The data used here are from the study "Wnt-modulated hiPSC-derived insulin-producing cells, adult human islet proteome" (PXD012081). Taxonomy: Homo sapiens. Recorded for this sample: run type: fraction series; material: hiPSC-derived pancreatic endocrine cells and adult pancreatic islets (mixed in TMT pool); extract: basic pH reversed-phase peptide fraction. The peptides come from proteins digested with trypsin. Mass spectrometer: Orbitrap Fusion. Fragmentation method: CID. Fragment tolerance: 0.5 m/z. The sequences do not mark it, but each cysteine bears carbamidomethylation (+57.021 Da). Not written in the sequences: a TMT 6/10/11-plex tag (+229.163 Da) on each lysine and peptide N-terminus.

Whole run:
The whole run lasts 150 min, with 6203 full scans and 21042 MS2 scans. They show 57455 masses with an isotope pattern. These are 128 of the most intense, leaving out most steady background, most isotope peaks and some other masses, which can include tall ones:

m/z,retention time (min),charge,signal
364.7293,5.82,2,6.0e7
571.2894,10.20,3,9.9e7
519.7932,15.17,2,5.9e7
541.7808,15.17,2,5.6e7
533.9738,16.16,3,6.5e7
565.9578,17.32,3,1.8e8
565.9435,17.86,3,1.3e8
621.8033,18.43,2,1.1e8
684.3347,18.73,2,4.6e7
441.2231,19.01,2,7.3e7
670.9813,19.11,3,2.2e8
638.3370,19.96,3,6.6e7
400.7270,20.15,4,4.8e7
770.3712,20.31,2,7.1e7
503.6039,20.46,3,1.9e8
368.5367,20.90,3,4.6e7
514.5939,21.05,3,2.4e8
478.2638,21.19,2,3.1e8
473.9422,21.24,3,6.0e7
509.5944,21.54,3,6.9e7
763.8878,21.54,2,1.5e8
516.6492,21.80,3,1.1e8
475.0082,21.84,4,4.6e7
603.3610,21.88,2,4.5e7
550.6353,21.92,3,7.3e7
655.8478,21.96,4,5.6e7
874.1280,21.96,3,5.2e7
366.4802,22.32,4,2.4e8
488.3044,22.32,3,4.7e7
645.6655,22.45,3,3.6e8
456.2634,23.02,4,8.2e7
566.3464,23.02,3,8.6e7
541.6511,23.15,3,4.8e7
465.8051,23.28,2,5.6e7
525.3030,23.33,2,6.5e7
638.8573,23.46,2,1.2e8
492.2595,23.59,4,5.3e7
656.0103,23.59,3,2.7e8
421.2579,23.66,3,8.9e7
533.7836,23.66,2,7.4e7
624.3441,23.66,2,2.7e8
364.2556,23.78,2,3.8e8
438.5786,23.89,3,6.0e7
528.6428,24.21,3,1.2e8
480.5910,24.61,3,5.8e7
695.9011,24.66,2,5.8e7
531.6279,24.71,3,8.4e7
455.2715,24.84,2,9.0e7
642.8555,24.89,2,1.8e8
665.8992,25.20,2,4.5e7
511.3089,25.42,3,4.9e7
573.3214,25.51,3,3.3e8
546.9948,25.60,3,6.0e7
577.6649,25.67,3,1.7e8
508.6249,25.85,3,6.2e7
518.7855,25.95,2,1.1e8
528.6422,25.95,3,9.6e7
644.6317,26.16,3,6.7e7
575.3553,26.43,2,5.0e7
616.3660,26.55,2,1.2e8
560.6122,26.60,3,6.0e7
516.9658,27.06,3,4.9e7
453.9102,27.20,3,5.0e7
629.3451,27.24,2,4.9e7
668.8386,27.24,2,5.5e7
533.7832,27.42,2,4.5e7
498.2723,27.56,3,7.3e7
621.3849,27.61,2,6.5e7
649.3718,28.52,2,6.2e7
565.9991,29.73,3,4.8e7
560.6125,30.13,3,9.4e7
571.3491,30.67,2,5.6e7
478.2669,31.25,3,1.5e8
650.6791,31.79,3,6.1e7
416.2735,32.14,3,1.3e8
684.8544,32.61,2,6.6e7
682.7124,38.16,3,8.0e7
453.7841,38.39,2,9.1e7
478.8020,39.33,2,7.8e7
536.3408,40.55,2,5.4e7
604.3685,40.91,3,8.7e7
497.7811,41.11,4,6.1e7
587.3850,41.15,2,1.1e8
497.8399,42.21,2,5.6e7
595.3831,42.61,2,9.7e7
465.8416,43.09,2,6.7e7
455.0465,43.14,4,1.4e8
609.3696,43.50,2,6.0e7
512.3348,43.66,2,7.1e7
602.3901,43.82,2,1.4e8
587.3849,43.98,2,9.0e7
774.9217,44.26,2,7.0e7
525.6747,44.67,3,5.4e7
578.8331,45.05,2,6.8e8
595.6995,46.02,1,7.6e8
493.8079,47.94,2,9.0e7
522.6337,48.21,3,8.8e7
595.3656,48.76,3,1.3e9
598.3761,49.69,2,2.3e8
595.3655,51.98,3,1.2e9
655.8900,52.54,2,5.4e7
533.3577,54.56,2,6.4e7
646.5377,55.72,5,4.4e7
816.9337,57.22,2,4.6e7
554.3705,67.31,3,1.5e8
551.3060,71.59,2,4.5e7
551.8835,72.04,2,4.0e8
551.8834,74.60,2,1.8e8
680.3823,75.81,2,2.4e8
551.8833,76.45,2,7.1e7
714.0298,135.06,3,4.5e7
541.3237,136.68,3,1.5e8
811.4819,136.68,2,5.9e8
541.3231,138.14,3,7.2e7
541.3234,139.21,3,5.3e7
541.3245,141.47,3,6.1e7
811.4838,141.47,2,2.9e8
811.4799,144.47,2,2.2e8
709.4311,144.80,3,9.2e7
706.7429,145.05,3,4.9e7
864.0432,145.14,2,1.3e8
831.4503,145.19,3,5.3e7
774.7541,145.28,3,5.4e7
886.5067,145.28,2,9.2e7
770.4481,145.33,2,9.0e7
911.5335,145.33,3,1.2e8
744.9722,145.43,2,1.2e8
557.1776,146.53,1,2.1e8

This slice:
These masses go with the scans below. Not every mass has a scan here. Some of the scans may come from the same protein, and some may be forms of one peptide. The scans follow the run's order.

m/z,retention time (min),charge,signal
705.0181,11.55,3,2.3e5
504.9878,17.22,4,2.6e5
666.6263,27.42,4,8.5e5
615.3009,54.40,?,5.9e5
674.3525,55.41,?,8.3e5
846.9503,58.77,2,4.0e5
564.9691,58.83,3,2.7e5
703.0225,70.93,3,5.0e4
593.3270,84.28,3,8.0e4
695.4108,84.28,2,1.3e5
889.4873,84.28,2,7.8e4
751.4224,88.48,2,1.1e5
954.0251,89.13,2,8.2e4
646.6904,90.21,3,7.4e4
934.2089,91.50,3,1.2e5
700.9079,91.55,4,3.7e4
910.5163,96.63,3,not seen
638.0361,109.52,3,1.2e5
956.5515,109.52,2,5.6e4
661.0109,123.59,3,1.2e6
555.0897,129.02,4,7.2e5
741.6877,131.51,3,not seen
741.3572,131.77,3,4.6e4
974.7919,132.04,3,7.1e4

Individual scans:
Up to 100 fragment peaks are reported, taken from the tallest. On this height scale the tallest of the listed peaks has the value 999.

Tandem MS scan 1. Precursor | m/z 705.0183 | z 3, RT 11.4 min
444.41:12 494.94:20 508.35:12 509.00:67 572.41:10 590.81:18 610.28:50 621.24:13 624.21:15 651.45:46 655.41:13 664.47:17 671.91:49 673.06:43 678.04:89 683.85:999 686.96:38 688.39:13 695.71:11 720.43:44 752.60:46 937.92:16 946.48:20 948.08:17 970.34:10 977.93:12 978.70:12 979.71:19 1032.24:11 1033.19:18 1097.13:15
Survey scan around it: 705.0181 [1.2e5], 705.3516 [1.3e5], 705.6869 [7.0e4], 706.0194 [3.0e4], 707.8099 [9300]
Annotation:
509.00 → b5^2
610.28 → y5
752.60 → b9^2
Sequences that fit:
1. GEKNEPQM[Oxidation]DSNYAR (90%)
Source protein: Isoform 4 of Myocardin-related transcription factor B (MRTFB, Q9ULH7-4) (or a close relative)

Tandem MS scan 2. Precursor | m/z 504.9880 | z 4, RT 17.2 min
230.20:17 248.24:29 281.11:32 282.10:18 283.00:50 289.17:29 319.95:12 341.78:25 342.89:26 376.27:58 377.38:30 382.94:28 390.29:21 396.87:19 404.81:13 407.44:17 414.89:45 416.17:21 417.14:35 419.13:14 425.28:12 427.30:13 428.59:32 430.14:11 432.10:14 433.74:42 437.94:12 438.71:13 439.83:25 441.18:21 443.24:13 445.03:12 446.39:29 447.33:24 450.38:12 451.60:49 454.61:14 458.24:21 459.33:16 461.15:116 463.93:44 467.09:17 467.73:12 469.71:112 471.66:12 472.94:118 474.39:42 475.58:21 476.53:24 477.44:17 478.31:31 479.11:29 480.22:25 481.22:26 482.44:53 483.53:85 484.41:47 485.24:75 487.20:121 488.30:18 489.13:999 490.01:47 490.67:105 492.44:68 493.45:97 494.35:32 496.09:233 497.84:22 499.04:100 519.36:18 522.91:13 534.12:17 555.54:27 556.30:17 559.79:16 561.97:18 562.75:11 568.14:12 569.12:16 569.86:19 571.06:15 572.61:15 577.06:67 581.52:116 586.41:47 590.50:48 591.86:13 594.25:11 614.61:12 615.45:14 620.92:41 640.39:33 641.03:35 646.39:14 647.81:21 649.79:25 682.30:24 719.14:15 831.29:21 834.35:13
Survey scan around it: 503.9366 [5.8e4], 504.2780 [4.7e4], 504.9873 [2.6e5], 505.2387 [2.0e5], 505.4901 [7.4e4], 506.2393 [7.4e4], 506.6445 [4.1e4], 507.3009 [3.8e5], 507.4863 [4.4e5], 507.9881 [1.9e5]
Annotation: no assignments
Sequences that fit: not identified

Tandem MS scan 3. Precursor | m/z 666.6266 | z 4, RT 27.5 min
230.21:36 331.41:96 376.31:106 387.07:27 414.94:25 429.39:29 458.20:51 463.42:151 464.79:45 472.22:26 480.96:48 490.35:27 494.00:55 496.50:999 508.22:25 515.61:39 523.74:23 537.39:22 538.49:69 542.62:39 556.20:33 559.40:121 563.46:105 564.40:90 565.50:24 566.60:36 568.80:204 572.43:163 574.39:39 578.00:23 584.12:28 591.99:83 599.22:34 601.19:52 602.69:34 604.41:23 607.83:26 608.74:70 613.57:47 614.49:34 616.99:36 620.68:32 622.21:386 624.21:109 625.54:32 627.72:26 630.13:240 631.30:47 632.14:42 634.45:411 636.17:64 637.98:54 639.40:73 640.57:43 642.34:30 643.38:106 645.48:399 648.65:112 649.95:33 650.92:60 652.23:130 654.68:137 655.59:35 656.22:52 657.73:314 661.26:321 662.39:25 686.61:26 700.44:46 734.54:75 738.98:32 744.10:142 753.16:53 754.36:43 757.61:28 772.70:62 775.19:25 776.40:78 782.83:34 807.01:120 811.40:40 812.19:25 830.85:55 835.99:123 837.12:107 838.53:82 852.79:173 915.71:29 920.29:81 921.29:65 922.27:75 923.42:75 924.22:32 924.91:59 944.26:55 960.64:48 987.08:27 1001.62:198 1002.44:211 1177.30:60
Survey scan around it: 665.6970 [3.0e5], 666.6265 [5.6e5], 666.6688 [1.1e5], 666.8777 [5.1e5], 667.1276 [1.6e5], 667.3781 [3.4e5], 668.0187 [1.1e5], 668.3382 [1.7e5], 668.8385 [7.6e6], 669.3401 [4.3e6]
Annotation:
331.41 → y4^2
376.31 → y1
463.42 → y2
559.40 → a1
568.80 → b9^3
622.21 → b5^2
630.13 → b11^3
643.38 → y4-18
661.26 → y4
662.39 → y4 iso1
744.10 → b7^2
776.40 → y5
852.79 → b9^2
960.64 → y7
1002.44 → b12^2
Sequences that fit:
1. KGQIKEDGCPSDPTSK (99%)
Source protein: Zinc finger protein 131 (ZNF131, P52739)

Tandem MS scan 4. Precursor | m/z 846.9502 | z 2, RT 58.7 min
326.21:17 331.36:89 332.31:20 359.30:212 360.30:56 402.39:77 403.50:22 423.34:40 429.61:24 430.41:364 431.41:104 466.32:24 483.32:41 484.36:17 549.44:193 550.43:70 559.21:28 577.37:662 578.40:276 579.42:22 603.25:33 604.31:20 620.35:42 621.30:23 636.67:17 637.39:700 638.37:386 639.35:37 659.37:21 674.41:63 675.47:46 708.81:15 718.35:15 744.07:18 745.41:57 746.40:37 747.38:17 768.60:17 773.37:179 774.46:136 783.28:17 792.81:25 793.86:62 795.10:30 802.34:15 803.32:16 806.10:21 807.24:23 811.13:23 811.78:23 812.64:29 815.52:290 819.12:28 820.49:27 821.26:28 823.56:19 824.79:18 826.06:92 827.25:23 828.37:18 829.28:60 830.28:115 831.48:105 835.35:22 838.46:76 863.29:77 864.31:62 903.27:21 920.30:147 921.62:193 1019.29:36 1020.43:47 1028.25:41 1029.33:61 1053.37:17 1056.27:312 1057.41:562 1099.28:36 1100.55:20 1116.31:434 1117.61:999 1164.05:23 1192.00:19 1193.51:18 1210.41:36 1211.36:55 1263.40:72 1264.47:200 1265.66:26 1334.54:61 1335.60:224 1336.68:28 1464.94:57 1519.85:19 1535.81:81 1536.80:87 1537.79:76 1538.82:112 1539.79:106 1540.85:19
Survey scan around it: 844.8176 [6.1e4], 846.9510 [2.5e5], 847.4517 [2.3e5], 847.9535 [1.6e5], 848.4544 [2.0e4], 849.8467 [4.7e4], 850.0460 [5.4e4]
Annotation:
331.36 → a1
359.30 → b1
360.30 → b1 iso1
430.41 → b2
431.41 → b2 iso1
466.32 → y5-17
483.32 → y5
484.36 → y5 iso1
549.44 → a3
559.21 → b3-18
577.37 → b3
578.40 → b3 iso1
620.35 → y7-17
621.30 → y7-17 iso1
637.39 → y7
638.37 → y7 iso1
674.41 → b4
745.41 → a5
773.37 → b5
830.28 → b6
863.29 → y9
920.30 → y10
1056.27 → b8
1116.31 → y12
1210.41 → b10
1334.54 → y14
Sequences that fit:
1. EAFPVGPEPGPPGGR (99%)
Source protein: Splicing regulator ARVCF (ARVCF, O00192)

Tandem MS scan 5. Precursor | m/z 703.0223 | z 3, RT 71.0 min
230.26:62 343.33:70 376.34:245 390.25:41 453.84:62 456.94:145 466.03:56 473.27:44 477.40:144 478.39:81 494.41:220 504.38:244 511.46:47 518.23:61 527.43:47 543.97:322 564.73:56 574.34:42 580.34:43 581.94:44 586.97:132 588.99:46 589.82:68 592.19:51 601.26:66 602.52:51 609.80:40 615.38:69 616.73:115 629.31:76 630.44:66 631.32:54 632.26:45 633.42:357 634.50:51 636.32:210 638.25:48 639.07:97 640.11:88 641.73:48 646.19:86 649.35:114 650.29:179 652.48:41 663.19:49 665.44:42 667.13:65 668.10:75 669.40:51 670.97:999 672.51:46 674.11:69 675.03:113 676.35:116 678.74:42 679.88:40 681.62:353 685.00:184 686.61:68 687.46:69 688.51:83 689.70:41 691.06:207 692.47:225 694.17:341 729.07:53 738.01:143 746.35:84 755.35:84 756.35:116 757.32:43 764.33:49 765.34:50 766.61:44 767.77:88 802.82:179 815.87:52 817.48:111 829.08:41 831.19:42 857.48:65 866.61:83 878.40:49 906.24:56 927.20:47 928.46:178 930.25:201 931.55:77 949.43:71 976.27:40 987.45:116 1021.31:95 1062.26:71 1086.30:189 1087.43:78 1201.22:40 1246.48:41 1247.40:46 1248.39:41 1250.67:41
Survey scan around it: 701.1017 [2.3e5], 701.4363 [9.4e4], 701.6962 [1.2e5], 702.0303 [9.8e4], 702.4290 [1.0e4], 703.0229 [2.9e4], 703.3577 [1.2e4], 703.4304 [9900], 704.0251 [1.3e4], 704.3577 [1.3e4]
Annotation:
376.34 → y1
390.25 → b1
494.41 → b7^2
504.38 → y2
543.97 → b8^2
574.34 → a3
615.38 → y3-18
633.42 → y3
634.50 → y3 iso1
646.19 → y9^2
681.62 → b10^2
738.01 → b11^2
746.35 → y4
817.48 → b5
866.61 → b13^2
987.45 → b7
1021.31 → y6
Sequences that fit:
1. CPDNTLGVDCIEQK (99%)
Source protein: Nidogen-1 (NID1, P14543)

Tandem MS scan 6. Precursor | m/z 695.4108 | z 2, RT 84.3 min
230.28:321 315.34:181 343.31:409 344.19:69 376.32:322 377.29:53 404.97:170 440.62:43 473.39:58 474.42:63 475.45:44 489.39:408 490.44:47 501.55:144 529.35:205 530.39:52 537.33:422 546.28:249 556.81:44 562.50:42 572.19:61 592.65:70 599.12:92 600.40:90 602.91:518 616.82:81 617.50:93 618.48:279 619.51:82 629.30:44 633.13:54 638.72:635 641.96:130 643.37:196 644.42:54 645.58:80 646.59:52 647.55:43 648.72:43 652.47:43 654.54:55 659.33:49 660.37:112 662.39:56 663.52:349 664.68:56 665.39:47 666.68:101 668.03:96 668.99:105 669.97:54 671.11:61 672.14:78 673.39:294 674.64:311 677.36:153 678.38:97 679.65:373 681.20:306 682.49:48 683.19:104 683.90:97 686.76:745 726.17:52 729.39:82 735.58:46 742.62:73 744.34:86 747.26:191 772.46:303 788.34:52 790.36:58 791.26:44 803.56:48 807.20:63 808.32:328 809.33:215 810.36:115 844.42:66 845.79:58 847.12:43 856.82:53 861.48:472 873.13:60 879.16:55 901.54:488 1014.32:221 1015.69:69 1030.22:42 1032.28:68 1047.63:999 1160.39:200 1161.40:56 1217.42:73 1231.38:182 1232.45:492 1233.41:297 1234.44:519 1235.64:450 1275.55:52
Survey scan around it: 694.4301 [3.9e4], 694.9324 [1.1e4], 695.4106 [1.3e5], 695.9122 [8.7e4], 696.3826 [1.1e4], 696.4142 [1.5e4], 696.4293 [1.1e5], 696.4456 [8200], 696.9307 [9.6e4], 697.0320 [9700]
Annotation:
315.34 → a1
343.31 → b1
376.32 → y1
377.29 → y1 iso1
489.39 → y2
490.44 → y2 iso1
529.35 → b2
530.39 → b2 iso1
600.40 → y3-18
618.48 → y3
619.51 → y3 iso1
643.37 → b3
644.42 → b3 iso1
686.76 → parent-18^2
729.39 → y4-18
772.46 → b4
844.42 → y5-17
861.48 → y5
901.54 → b5
1047.63 → y6
Sequences that fit:
1. LWNEELK (99%)
Source protein: Kinetochore protein NDC80 homolog (NDC80, O14777)

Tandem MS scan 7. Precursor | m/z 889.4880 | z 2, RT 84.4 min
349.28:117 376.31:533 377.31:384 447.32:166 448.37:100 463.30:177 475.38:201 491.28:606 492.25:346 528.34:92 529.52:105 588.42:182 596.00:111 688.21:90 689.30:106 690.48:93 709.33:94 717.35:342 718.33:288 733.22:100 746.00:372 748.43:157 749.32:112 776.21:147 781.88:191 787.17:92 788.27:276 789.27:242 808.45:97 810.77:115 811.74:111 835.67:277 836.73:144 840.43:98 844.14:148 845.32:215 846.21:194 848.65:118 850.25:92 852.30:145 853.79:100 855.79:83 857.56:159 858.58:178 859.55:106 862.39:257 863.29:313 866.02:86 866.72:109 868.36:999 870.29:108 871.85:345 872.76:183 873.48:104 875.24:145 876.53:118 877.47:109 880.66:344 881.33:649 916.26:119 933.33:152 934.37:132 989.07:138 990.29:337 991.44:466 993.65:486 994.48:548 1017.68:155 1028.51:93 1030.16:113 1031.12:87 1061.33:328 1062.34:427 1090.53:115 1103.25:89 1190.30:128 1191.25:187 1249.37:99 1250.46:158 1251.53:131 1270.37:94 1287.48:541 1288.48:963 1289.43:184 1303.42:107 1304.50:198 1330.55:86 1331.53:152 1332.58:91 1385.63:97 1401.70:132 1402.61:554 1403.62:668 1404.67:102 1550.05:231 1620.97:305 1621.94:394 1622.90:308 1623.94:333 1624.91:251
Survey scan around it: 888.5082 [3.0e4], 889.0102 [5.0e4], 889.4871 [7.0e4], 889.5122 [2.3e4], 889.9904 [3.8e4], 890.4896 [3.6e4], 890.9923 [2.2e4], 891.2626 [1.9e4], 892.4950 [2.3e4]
Annotation:
349.28 → a1
376.31 → y1
463.30 → a2
475.38 → y2
491.28 → b2
588.42 → y3 or b3
596.00 → y9^2
689.30 → a4
717.35 → b4
748.43 → y4
788.27 → b5
845.32 → b6
862.39 → y5
880.66 → parent-18^2
881.33 → parent-17^2
933.33 → y6
990.29 → y7
1061.33 → y8
1190.30 → b9 or y9
1287.48 → y10
1303.42 → b10
1385.63 → b11-17
1401.70 → y11
1402.61 → b11
Sequences that fit:
1. FNPEAGANCLVK (99%)
Source protein: Kinetochore protein NDC80 homolog (NDC80, O14777)

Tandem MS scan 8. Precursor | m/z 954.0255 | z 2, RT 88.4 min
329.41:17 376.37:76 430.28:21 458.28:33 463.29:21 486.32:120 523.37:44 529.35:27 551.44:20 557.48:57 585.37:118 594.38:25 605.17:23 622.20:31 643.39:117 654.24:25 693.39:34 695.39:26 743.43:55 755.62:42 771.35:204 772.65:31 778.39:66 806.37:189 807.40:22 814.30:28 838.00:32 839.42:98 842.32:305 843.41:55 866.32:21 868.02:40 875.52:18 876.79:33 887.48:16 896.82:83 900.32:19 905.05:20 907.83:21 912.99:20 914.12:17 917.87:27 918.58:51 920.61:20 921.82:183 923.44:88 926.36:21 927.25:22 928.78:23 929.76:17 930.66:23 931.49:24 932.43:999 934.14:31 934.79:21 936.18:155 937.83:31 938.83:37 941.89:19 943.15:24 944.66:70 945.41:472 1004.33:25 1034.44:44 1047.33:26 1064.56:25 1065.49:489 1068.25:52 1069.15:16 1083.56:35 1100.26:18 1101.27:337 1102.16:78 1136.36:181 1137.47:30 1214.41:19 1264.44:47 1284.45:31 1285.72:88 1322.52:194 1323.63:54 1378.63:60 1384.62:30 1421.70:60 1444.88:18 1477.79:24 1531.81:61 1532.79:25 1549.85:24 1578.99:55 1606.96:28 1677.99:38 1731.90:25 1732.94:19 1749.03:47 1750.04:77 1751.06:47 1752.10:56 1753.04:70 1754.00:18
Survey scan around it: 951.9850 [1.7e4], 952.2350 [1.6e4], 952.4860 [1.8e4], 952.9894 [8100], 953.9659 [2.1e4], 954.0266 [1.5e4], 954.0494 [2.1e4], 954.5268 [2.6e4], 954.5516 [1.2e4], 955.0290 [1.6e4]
Annotation:
376.37 → y1
458.28 → a3
486.32 → b3
523.37 → y2
585.37 → b4
594.38 → y3
695.39 → y4
743.43 → a5
771.35 → b5
839.42 → y6
842.32 → b6
843.41 → b6 iso1
945.41 → parent-18^2
1065.49 → y8
1136.36 → y9
1137.47 → y9 iso1
1285.72 → a11
1322.52 → y10
1323.63 → y10 iso1
1384.62 → b12
1421.70 → y11
1549.85 → y12
Sequences that fit:
1. AGQVWAPEGSTAFK (99%)
Source protein: Alpha-1,2-mannosyltransferase ALG9 (ALG9, Q9H6U8)

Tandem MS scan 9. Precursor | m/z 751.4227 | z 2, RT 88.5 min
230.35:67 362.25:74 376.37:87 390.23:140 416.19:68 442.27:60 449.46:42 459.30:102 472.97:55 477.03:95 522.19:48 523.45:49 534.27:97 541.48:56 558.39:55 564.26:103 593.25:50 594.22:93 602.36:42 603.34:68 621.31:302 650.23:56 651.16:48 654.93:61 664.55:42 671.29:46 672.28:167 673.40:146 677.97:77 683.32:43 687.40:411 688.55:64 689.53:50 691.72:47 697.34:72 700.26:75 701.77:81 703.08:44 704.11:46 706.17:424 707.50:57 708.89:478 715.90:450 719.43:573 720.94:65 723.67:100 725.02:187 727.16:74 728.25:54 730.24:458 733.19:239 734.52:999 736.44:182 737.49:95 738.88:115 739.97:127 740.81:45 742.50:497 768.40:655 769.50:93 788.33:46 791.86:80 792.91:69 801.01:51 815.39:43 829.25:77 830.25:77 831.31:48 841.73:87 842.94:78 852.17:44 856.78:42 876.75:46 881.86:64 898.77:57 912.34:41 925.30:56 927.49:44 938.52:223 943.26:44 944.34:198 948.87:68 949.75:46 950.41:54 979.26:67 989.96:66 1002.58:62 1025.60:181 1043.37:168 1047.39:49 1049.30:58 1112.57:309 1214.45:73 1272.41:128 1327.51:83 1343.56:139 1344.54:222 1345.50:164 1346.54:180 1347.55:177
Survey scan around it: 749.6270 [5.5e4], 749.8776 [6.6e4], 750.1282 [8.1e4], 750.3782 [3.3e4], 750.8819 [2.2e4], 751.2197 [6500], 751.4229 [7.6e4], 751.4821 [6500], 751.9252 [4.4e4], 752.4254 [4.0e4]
Annotation:
362.25 → a1
390.23 → b1
442.27 → y4-17
459.30 → y4
477.03 → b2
558.39 → y5
564.26 → b3
593.25 → a4
603.34 → b4-18
621.31 → b4
671.29 → y6
734.52 → b5
742.50 → parent-18^2
768.40 → y7
769.50 → y7 iso1
938.52 → y9
944.34 → b7
1025.60 → y10
1043.37 → b8
1112.57 → y11
1214.45 → b10
1327.51 → b11
Sequences that fit:
1. CSSGIPLVGNLR (99%)
Source protein: Probable E3 ubiquitin-protein ligase HERC1 (HERC1, Q15751)

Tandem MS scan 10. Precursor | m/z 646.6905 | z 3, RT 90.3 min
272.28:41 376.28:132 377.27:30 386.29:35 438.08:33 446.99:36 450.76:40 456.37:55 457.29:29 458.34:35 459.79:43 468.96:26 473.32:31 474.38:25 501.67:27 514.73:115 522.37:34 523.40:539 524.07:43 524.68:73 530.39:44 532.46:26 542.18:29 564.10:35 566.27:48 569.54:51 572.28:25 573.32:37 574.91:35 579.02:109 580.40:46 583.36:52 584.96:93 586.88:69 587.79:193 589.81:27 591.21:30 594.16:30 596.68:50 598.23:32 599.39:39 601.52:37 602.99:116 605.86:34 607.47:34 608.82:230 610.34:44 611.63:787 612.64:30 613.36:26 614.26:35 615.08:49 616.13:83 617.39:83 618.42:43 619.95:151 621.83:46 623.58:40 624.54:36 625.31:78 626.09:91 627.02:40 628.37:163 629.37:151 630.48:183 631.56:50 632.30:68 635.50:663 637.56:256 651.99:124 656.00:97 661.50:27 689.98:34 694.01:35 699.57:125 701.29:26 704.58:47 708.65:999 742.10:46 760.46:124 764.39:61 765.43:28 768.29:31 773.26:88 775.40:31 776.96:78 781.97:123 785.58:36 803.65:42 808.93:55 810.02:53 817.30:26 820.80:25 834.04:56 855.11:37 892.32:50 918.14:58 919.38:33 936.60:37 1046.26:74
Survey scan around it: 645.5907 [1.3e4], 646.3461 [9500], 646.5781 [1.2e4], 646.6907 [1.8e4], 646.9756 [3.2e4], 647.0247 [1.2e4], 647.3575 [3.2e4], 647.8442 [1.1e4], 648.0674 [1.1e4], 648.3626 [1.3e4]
Annotation:
376.28 → y1
377.27 → y1 iso1
523.40 → y2
579.02 → b10-18^2
587.79 → b10^2
617.39 → a5
651.99 → b11^2
699.57 → b12-18^2
708.65 → b12^2
760.46 → b6
781.97 → b13^2
Sequences that fit:
1. GIGGMDGTQQQIFK (90%)
Source protein: FAST kinase domain-containing protein 1, mitochondrial (FASTKD1, Q53R41)

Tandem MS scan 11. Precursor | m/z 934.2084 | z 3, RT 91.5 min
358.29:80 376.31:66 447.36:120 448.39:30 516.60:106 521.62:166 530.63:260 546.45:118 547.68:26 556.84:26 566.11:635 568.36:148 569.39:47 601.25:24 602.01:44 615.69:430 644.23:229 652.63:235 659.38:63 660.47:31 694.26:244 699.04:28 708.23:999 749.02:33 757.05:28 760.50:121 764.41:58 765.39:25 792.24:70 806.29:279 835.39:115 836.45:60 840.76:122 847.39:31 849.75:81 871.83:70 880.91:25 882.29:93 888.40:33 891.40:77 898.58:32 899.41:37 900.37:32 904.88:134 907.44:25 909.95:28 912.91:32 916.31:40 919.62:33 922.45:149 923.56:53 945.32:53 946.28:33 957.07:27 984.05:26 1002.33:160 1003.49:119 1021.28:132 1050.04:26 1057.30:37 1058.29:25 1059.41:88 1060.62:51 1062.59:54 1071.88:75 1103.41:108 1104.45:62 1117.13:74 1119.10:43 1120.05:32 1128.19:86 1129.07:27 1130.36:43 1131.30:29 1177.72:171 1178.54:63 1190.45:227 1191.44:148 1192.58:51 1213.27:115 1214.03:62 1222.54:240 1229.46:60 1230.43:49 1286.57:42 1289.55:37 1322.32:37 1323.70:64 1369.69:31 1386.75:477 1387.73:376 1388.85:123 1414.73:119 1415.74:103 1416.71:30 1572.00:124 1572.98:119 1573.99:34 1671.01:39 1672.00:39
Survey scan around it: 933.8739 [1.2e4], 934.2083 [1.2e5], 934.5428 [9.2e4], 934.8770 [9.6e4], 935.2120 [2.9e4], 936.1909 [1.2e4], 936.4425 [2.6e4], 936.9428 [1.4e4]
Annotation:
358.29 → b1
376.31 → y1
447.36 → y2
448.39 → y2 iso1
530.63 → b8^2
546.45 → y3
566.11 → b9^2
568.36 → b3
569.39 → b3 iso1
615.69 → b10^2
644.23 → b11^2
659.38 → y4
660.47 → y4 iso1
694.26 → y12^2
708.23 → b12^2
760.50 → y5
764.41 → b5
765.39 → b5 iso1
806.29 → b14^2
835.39 → b6
836.45 → b6 iso1
849.75 → b15^2
888.40 → y6
922.45 → b7
923.56 → b7 iso1
957.07 → b18^2
1002.33 → y8
1003.49 → y8 iso1
1021.28 → b19^2
1103.41 → y9
1104.45 → y9 iso1
1117.13 → y21^2
1128.19 → b21^2
1177.72 → b22^2
1190.45 → y10
1191.44 → y10 iso1
1213.27 → b23^2 or y23-18^2
1222.54 → y23^2
1286.57 → b11
1386.75 → y12
1387.73 → y12 iso1
1414.73 → b12
1415.74 → b12 iso1
1572.00 → y14
1572.98 → y14 iso1
1671.01 → y15
1672.00 → y15 iso1
Sequences that fit:
1. QPIPVASHAVGQPVSTGGQTLVAK (99%)
Source protein: Isoform 4 of Myocardin-related transcription factor B (MRTFB, Q9ULH7-4) (or a close relative)

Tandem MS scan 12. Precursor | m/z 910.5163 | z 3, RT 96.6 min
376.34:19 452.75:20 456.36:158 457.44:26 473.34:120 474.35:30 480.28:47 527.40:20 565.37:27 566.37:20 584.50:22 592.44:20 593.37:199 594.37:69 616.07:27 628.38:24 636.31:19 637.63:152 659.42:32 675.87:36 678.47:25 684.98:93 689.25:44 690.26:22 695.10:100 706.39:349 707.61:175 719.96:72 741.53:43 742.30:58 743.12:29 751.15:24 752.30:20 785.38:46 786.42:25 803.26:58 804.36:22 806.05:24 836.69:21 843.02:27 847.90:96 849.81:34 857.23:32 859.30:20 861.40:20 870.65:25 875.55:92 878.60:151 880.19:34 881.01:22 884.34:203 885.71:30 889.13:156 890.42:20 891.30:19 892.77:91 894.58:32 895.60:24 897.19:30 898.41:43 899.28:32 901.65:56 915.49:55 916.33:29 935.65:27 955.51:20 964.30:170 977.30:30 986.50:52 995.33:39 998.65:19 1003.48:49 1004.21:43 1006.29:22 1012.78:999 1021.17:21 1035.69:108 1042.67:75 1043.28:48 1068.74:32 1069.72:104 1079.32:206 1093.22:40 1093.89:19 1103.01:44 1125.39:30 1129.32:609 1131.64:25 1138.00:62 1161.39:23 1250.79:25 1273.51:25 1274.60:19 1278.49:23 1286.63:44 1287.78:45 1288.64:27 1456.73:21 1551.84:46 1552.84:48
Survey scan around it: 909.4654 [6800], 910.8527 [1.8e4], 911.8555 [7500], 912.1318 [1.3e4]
Annotation:
456.36 → y2-17
457.44 → y2-17 iso1
473.34 → y2
474.35 → y2 iso1
480.28 → b2
565.37 → a3
593.37 → b3
594.37 → b3 iso1
695.10 → y8^2
706.39 → b4
915.49 → y12^2
964.30 → b13^2 or y13^2
1012.78 → y14^2
1021.17 → b14^2
1129.32 → b16^2
1456.73 → b11
Sequences that fit:
1. SYLLPPPQTDDKINSEPK (99%)
Source protein: Myotubularin-related protein 10 (MTMR10, Q9NXD2)

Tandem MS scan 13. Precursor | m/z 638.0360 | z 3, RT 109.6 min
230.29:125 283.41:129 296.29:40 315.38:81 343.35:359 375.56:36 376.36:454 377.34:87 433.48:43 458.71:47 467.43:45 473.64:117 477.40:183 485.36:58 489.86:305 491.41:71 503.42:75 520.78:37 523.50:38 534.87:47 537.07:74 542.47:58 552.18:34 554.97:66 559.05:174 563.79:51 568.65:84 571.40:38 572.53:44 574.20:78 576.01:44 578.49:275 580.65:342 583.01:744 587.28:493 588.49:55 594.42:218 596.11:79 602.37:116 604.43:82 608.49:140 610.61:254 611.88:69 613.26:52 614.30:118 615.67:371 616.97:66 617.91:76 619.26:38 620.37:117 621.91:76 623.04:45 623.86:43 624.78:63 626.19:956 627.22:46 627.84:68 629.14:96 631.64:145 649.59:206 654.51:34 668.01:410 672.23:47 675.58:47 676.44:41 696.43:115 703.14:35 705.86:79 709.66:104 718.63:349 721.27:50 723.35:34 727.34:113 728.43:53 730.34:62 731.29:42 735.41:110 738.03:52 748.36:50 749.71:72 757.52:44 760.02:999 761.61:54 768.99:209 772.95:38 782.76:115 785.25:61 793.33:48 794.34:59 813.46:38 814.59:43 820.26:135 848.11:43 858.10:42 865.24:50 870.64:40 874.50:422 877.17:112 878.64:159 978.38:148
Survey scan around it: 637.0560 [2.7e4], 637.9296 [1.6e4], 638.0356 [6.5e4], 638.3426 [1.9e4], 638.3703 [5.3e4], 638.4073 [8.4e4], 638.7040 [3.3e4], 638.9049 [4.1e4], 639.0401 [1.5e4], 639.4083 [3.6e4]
Annotation:
376.36 → y1
377.34 → y1 iso1
477.40 → y2
485.36 → b3-18
489.86 → b8^2
503.42 → b3
578.49 → y3
583.01 → b9^2
608.49 → y9^2
649.59 → y4
668.01 → b11^2
709.66 → b12-18^2
718.63 → b12^2
760.02 → b13-18^2
768.99 → b13^2
Sequences that fit:
1. SADPPPAIWVATTK (90%)
Source protein: WD repeat-containing protein 48 (WDR48, Q8TAF3)

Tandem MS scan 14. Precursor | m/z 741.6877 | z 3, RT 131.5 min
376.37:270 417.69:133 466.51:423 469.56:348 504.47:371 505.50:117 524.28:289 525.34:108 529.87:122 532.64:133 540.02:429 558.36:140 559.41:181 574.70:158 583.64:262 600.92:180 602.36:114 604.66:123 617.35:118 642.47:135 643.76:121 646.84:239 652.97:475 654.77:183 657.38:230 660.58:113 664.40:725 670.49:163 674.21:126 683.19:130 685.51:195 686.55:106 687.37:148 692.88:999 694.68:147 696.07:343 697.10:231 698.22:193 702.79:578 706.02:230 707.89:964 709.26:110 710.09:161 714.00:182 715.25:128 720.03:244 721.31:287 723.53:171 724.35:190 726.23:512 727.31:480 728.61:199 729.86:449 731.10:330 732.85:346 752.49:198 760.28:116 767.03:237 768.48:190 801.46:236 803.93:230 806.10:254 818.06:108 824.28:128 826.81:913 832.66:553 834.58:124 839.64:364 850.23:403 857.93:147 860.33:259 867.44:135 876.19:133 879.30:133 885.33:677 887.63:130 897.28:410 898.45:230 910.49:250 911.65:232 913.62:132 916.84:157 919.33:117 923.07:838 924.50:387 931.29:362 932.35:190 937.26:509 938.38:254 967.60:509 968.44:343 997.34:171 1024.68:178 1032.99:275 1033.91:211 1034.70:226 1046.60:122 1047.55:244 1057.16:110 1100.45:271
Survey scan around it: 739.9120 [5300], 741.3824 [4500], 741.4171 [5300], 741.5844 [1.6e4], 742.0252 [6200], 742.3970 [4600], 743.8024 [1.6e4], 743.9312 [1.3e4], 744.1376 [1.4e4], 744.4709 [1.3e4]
Annotation:
524.28 → y4
525.34 → y4 iso1
687.37 → y5
696.07 → y11^2
850.23 → b13^2
897.28 → y7
898.45 → y7 iso1
967.60 → b15^2
Sequences that fit:
1. GTAN[Deamidated]CVVFSCPLYSFDR (30%)
Source protein: Integrin alpha-7 (ITGA7, Q13683), if the peptide is right

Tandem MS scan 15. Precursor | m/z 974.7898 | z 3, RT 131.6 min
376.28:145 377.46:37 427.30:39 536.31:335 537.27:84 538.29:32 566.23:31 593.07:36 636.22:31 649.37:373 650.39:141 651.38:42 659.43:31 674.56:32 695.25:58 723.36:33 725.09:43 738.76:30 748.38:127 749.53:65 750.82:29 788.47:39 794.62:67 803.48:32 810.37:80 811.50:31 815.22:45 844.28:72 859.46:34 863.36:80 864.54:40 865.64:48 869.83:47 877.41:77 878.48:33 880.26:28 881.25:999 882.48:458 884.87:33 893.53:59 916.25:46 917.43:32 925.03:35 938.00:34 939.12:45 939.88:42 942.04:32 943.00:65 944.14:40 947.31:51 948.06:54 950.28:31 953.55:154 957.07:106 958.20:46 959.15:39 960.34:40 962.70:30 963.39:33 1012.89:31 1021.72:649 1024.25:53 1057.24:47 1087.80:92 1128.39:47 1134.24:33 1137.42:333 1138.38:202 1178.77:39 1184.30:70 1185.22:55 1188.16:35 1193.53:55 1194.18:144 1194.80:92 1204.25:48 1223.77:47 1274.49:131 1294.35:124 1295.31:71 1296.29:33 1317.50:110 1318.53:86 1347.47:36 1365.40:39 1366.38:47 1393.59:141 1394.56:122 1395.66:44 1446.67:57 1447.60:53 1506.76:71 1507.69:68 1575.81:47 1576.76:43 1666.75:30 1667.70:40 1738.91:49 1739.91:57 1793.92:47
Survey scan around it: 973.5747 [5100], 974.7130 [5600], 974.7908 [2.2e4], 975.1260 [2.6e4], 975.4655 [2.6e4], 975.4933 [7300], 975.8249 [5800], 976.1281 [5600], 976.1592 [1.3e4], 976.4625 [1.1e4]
Annotation:
376.28 → y1
377.46 → y1 iso1
536.31 → y2
537.27 → y2 iso1
636.22 → b4
649.37 → y3
650.39 → y3 iso1
659.43 → b11^2
723.36 → b5
738.76 → y9^2
748.38 → y4
749.53 → y4 iso1
788.47 → b13^2
803.48 → y10^2
810.37 → b6
811.50 → b6 iso1
859.46 → y5-18
863.36 → b7-18
864.54 → b7-18 iso1
869.83 → b14^2
877.41 → y5
878.48 → y5 iso1
881.25 → b7
1021.72 → y14^2
1087.80 → b17^2
1137.42 → b18^2
1194.18 → b19^2
1274.49 → b20^2
1317.50 → b11
1446.67 → b12
1447.60 → b12 iso1
1575.81 → b13
1576.76 → b13 iso1
1738.91 → b14
1739.91 → b14 iso1
Sequences that fit:
1. GYGESSAPPEIEEYCM[Oxidation]EVLCK (99%)
Source protein: Bifunctional epoxide hydrolase 2 (EPHX2, P34913)

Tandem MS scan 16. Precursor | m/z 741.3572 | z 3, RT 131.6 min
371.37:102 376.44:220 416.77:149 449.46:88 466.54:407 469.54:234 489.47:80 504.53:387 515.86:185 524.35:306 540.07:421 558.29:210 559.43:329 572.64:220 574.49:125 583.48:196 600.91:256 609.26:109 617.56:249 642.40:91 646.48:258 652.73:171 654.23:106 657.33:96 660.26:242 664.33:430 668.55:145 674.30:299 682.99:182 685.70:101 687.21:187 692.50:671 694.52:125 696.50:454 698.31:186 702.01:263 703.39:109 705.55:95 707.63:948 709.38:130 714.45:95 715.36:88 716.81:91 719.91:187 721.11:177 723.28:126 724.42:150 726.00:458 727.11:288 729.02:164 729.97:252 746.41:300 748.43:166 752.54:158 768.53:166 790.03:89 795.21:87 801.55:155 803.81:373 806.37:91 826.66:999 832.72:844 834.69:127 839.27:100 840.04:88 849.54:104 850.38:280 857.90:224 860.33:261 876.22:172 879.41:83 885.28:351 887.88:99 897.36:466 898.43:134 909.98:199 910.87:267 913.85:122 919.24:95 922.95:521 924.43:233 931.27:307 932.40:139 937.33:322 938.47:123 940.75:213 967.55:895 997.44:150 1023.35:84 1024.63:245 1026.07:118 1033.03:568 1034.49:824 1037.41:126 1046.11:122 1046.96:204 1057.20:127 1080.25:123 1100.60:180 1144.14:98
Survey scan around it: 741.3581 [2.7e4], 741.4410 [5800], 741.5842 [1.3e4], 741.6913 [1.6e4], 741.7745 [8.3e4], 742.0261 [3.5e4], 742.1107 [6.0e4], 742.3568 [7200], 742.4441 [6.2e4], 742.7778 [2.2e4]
Annotation:
524.35 → y4
540.07 → b8^2
583.48 → b9^2
646.48 → y10^2
687.21 → y5
768.53 → b12^2
897.36 → y7
898.43 → y7 iso1
1024.63 → b16^2
Sequences that fit:
1. GTANCVVFSCPLYSFDR (90%)
Source protein: Integrin alpha-7 (ITGA7, Q13683)

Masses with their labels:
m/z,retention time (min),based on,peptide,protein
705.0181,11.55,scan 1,GEKNEPQM[Oxidation]DSNYAR,MRTFB (or a close relative)
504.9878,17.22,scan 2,unknown,-
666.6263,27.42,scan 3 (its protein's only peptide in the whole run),KGQIKEDGCPSDPTSK,ZNF131 (rests on one peptide)
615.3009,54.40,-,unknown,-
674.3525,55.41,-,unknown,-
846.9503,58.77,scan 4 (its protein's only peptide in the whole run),EAFPVGPEPGPPGGR,ARVCF (rests on one peptide)
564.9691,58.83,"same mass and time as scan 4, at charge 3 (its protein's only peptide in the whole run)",EAFPVGPEPGPPGGR,ARVCF (rests on one peptide)
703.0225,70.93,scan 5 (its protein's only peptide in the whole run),CPDNTLGVDCIEQK,NID1 (rests on one peptide)
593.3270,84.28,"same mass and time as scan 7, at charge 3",FNPEAGANCLVK,NDC80
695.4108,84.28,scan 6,LWNEELK,NDC80
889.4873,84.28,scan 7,FNPEAGANCLVK,NDC80
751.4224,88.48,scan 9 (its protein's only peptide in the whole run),CSSGIPLVGNLR,HERC1 (rests on one peptide)
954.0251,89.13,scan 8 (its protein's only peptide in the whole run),AGQVWAPEGSTAFK,ALG9 (rests on one peptide)
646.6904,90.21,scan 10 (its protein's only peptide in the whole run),GIGGMDGTQQQIFK,FASTKD1 (rests on one peptide)
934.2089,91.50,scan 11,QPIPVASHAVGQPVSTGGQTLVAK,MRTFB (or a close relative)
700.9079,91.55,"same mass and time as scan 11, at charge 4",QPIPVASHAVGQPVSTGGQTLVAK,MRTFB (or a close relative)
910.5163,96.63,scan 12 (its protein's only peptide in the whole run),SYLLPPPQTDDKINSEPK,MTMR10 (rests on one peptide)
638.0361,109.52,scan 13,SADPPPAIWVATTK,WDR48
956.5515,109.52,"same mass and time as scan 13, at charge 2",SADPPPAIWVATTK,WDR48
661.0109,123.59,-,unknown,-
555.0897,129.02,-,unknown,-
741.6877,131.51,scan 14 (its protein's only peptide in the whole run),GTAN[Deamidated]CVVFSCPLYSFDR (only a guess),"ITGA7, if the peptide is right (rests on one peptide)"
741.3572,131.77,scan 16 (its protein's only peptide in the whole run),GTANCVVFSCPLYSFDR,ITGA7 (rests on one peptide)
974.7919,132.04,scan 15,GYGESSAPPEIEEYCM[Oxidation]EVLCK,EPHX2

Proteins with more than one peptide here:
- Scans 1 and 11: 2 peptides of Isoform 4 of Myocardin-related transcription factor B (MRTFB, Q9ULH7-4). These scans cover residues 315-328 and 652-675 of its 1049 residues. Each could also come from a close relative.
- Scans 6 and 7: 2 peptides of Kinetochore protein NDC80 homolog (NDC80, O14777). These scans cover residues 394-400 and 441-452 of its 642 residues.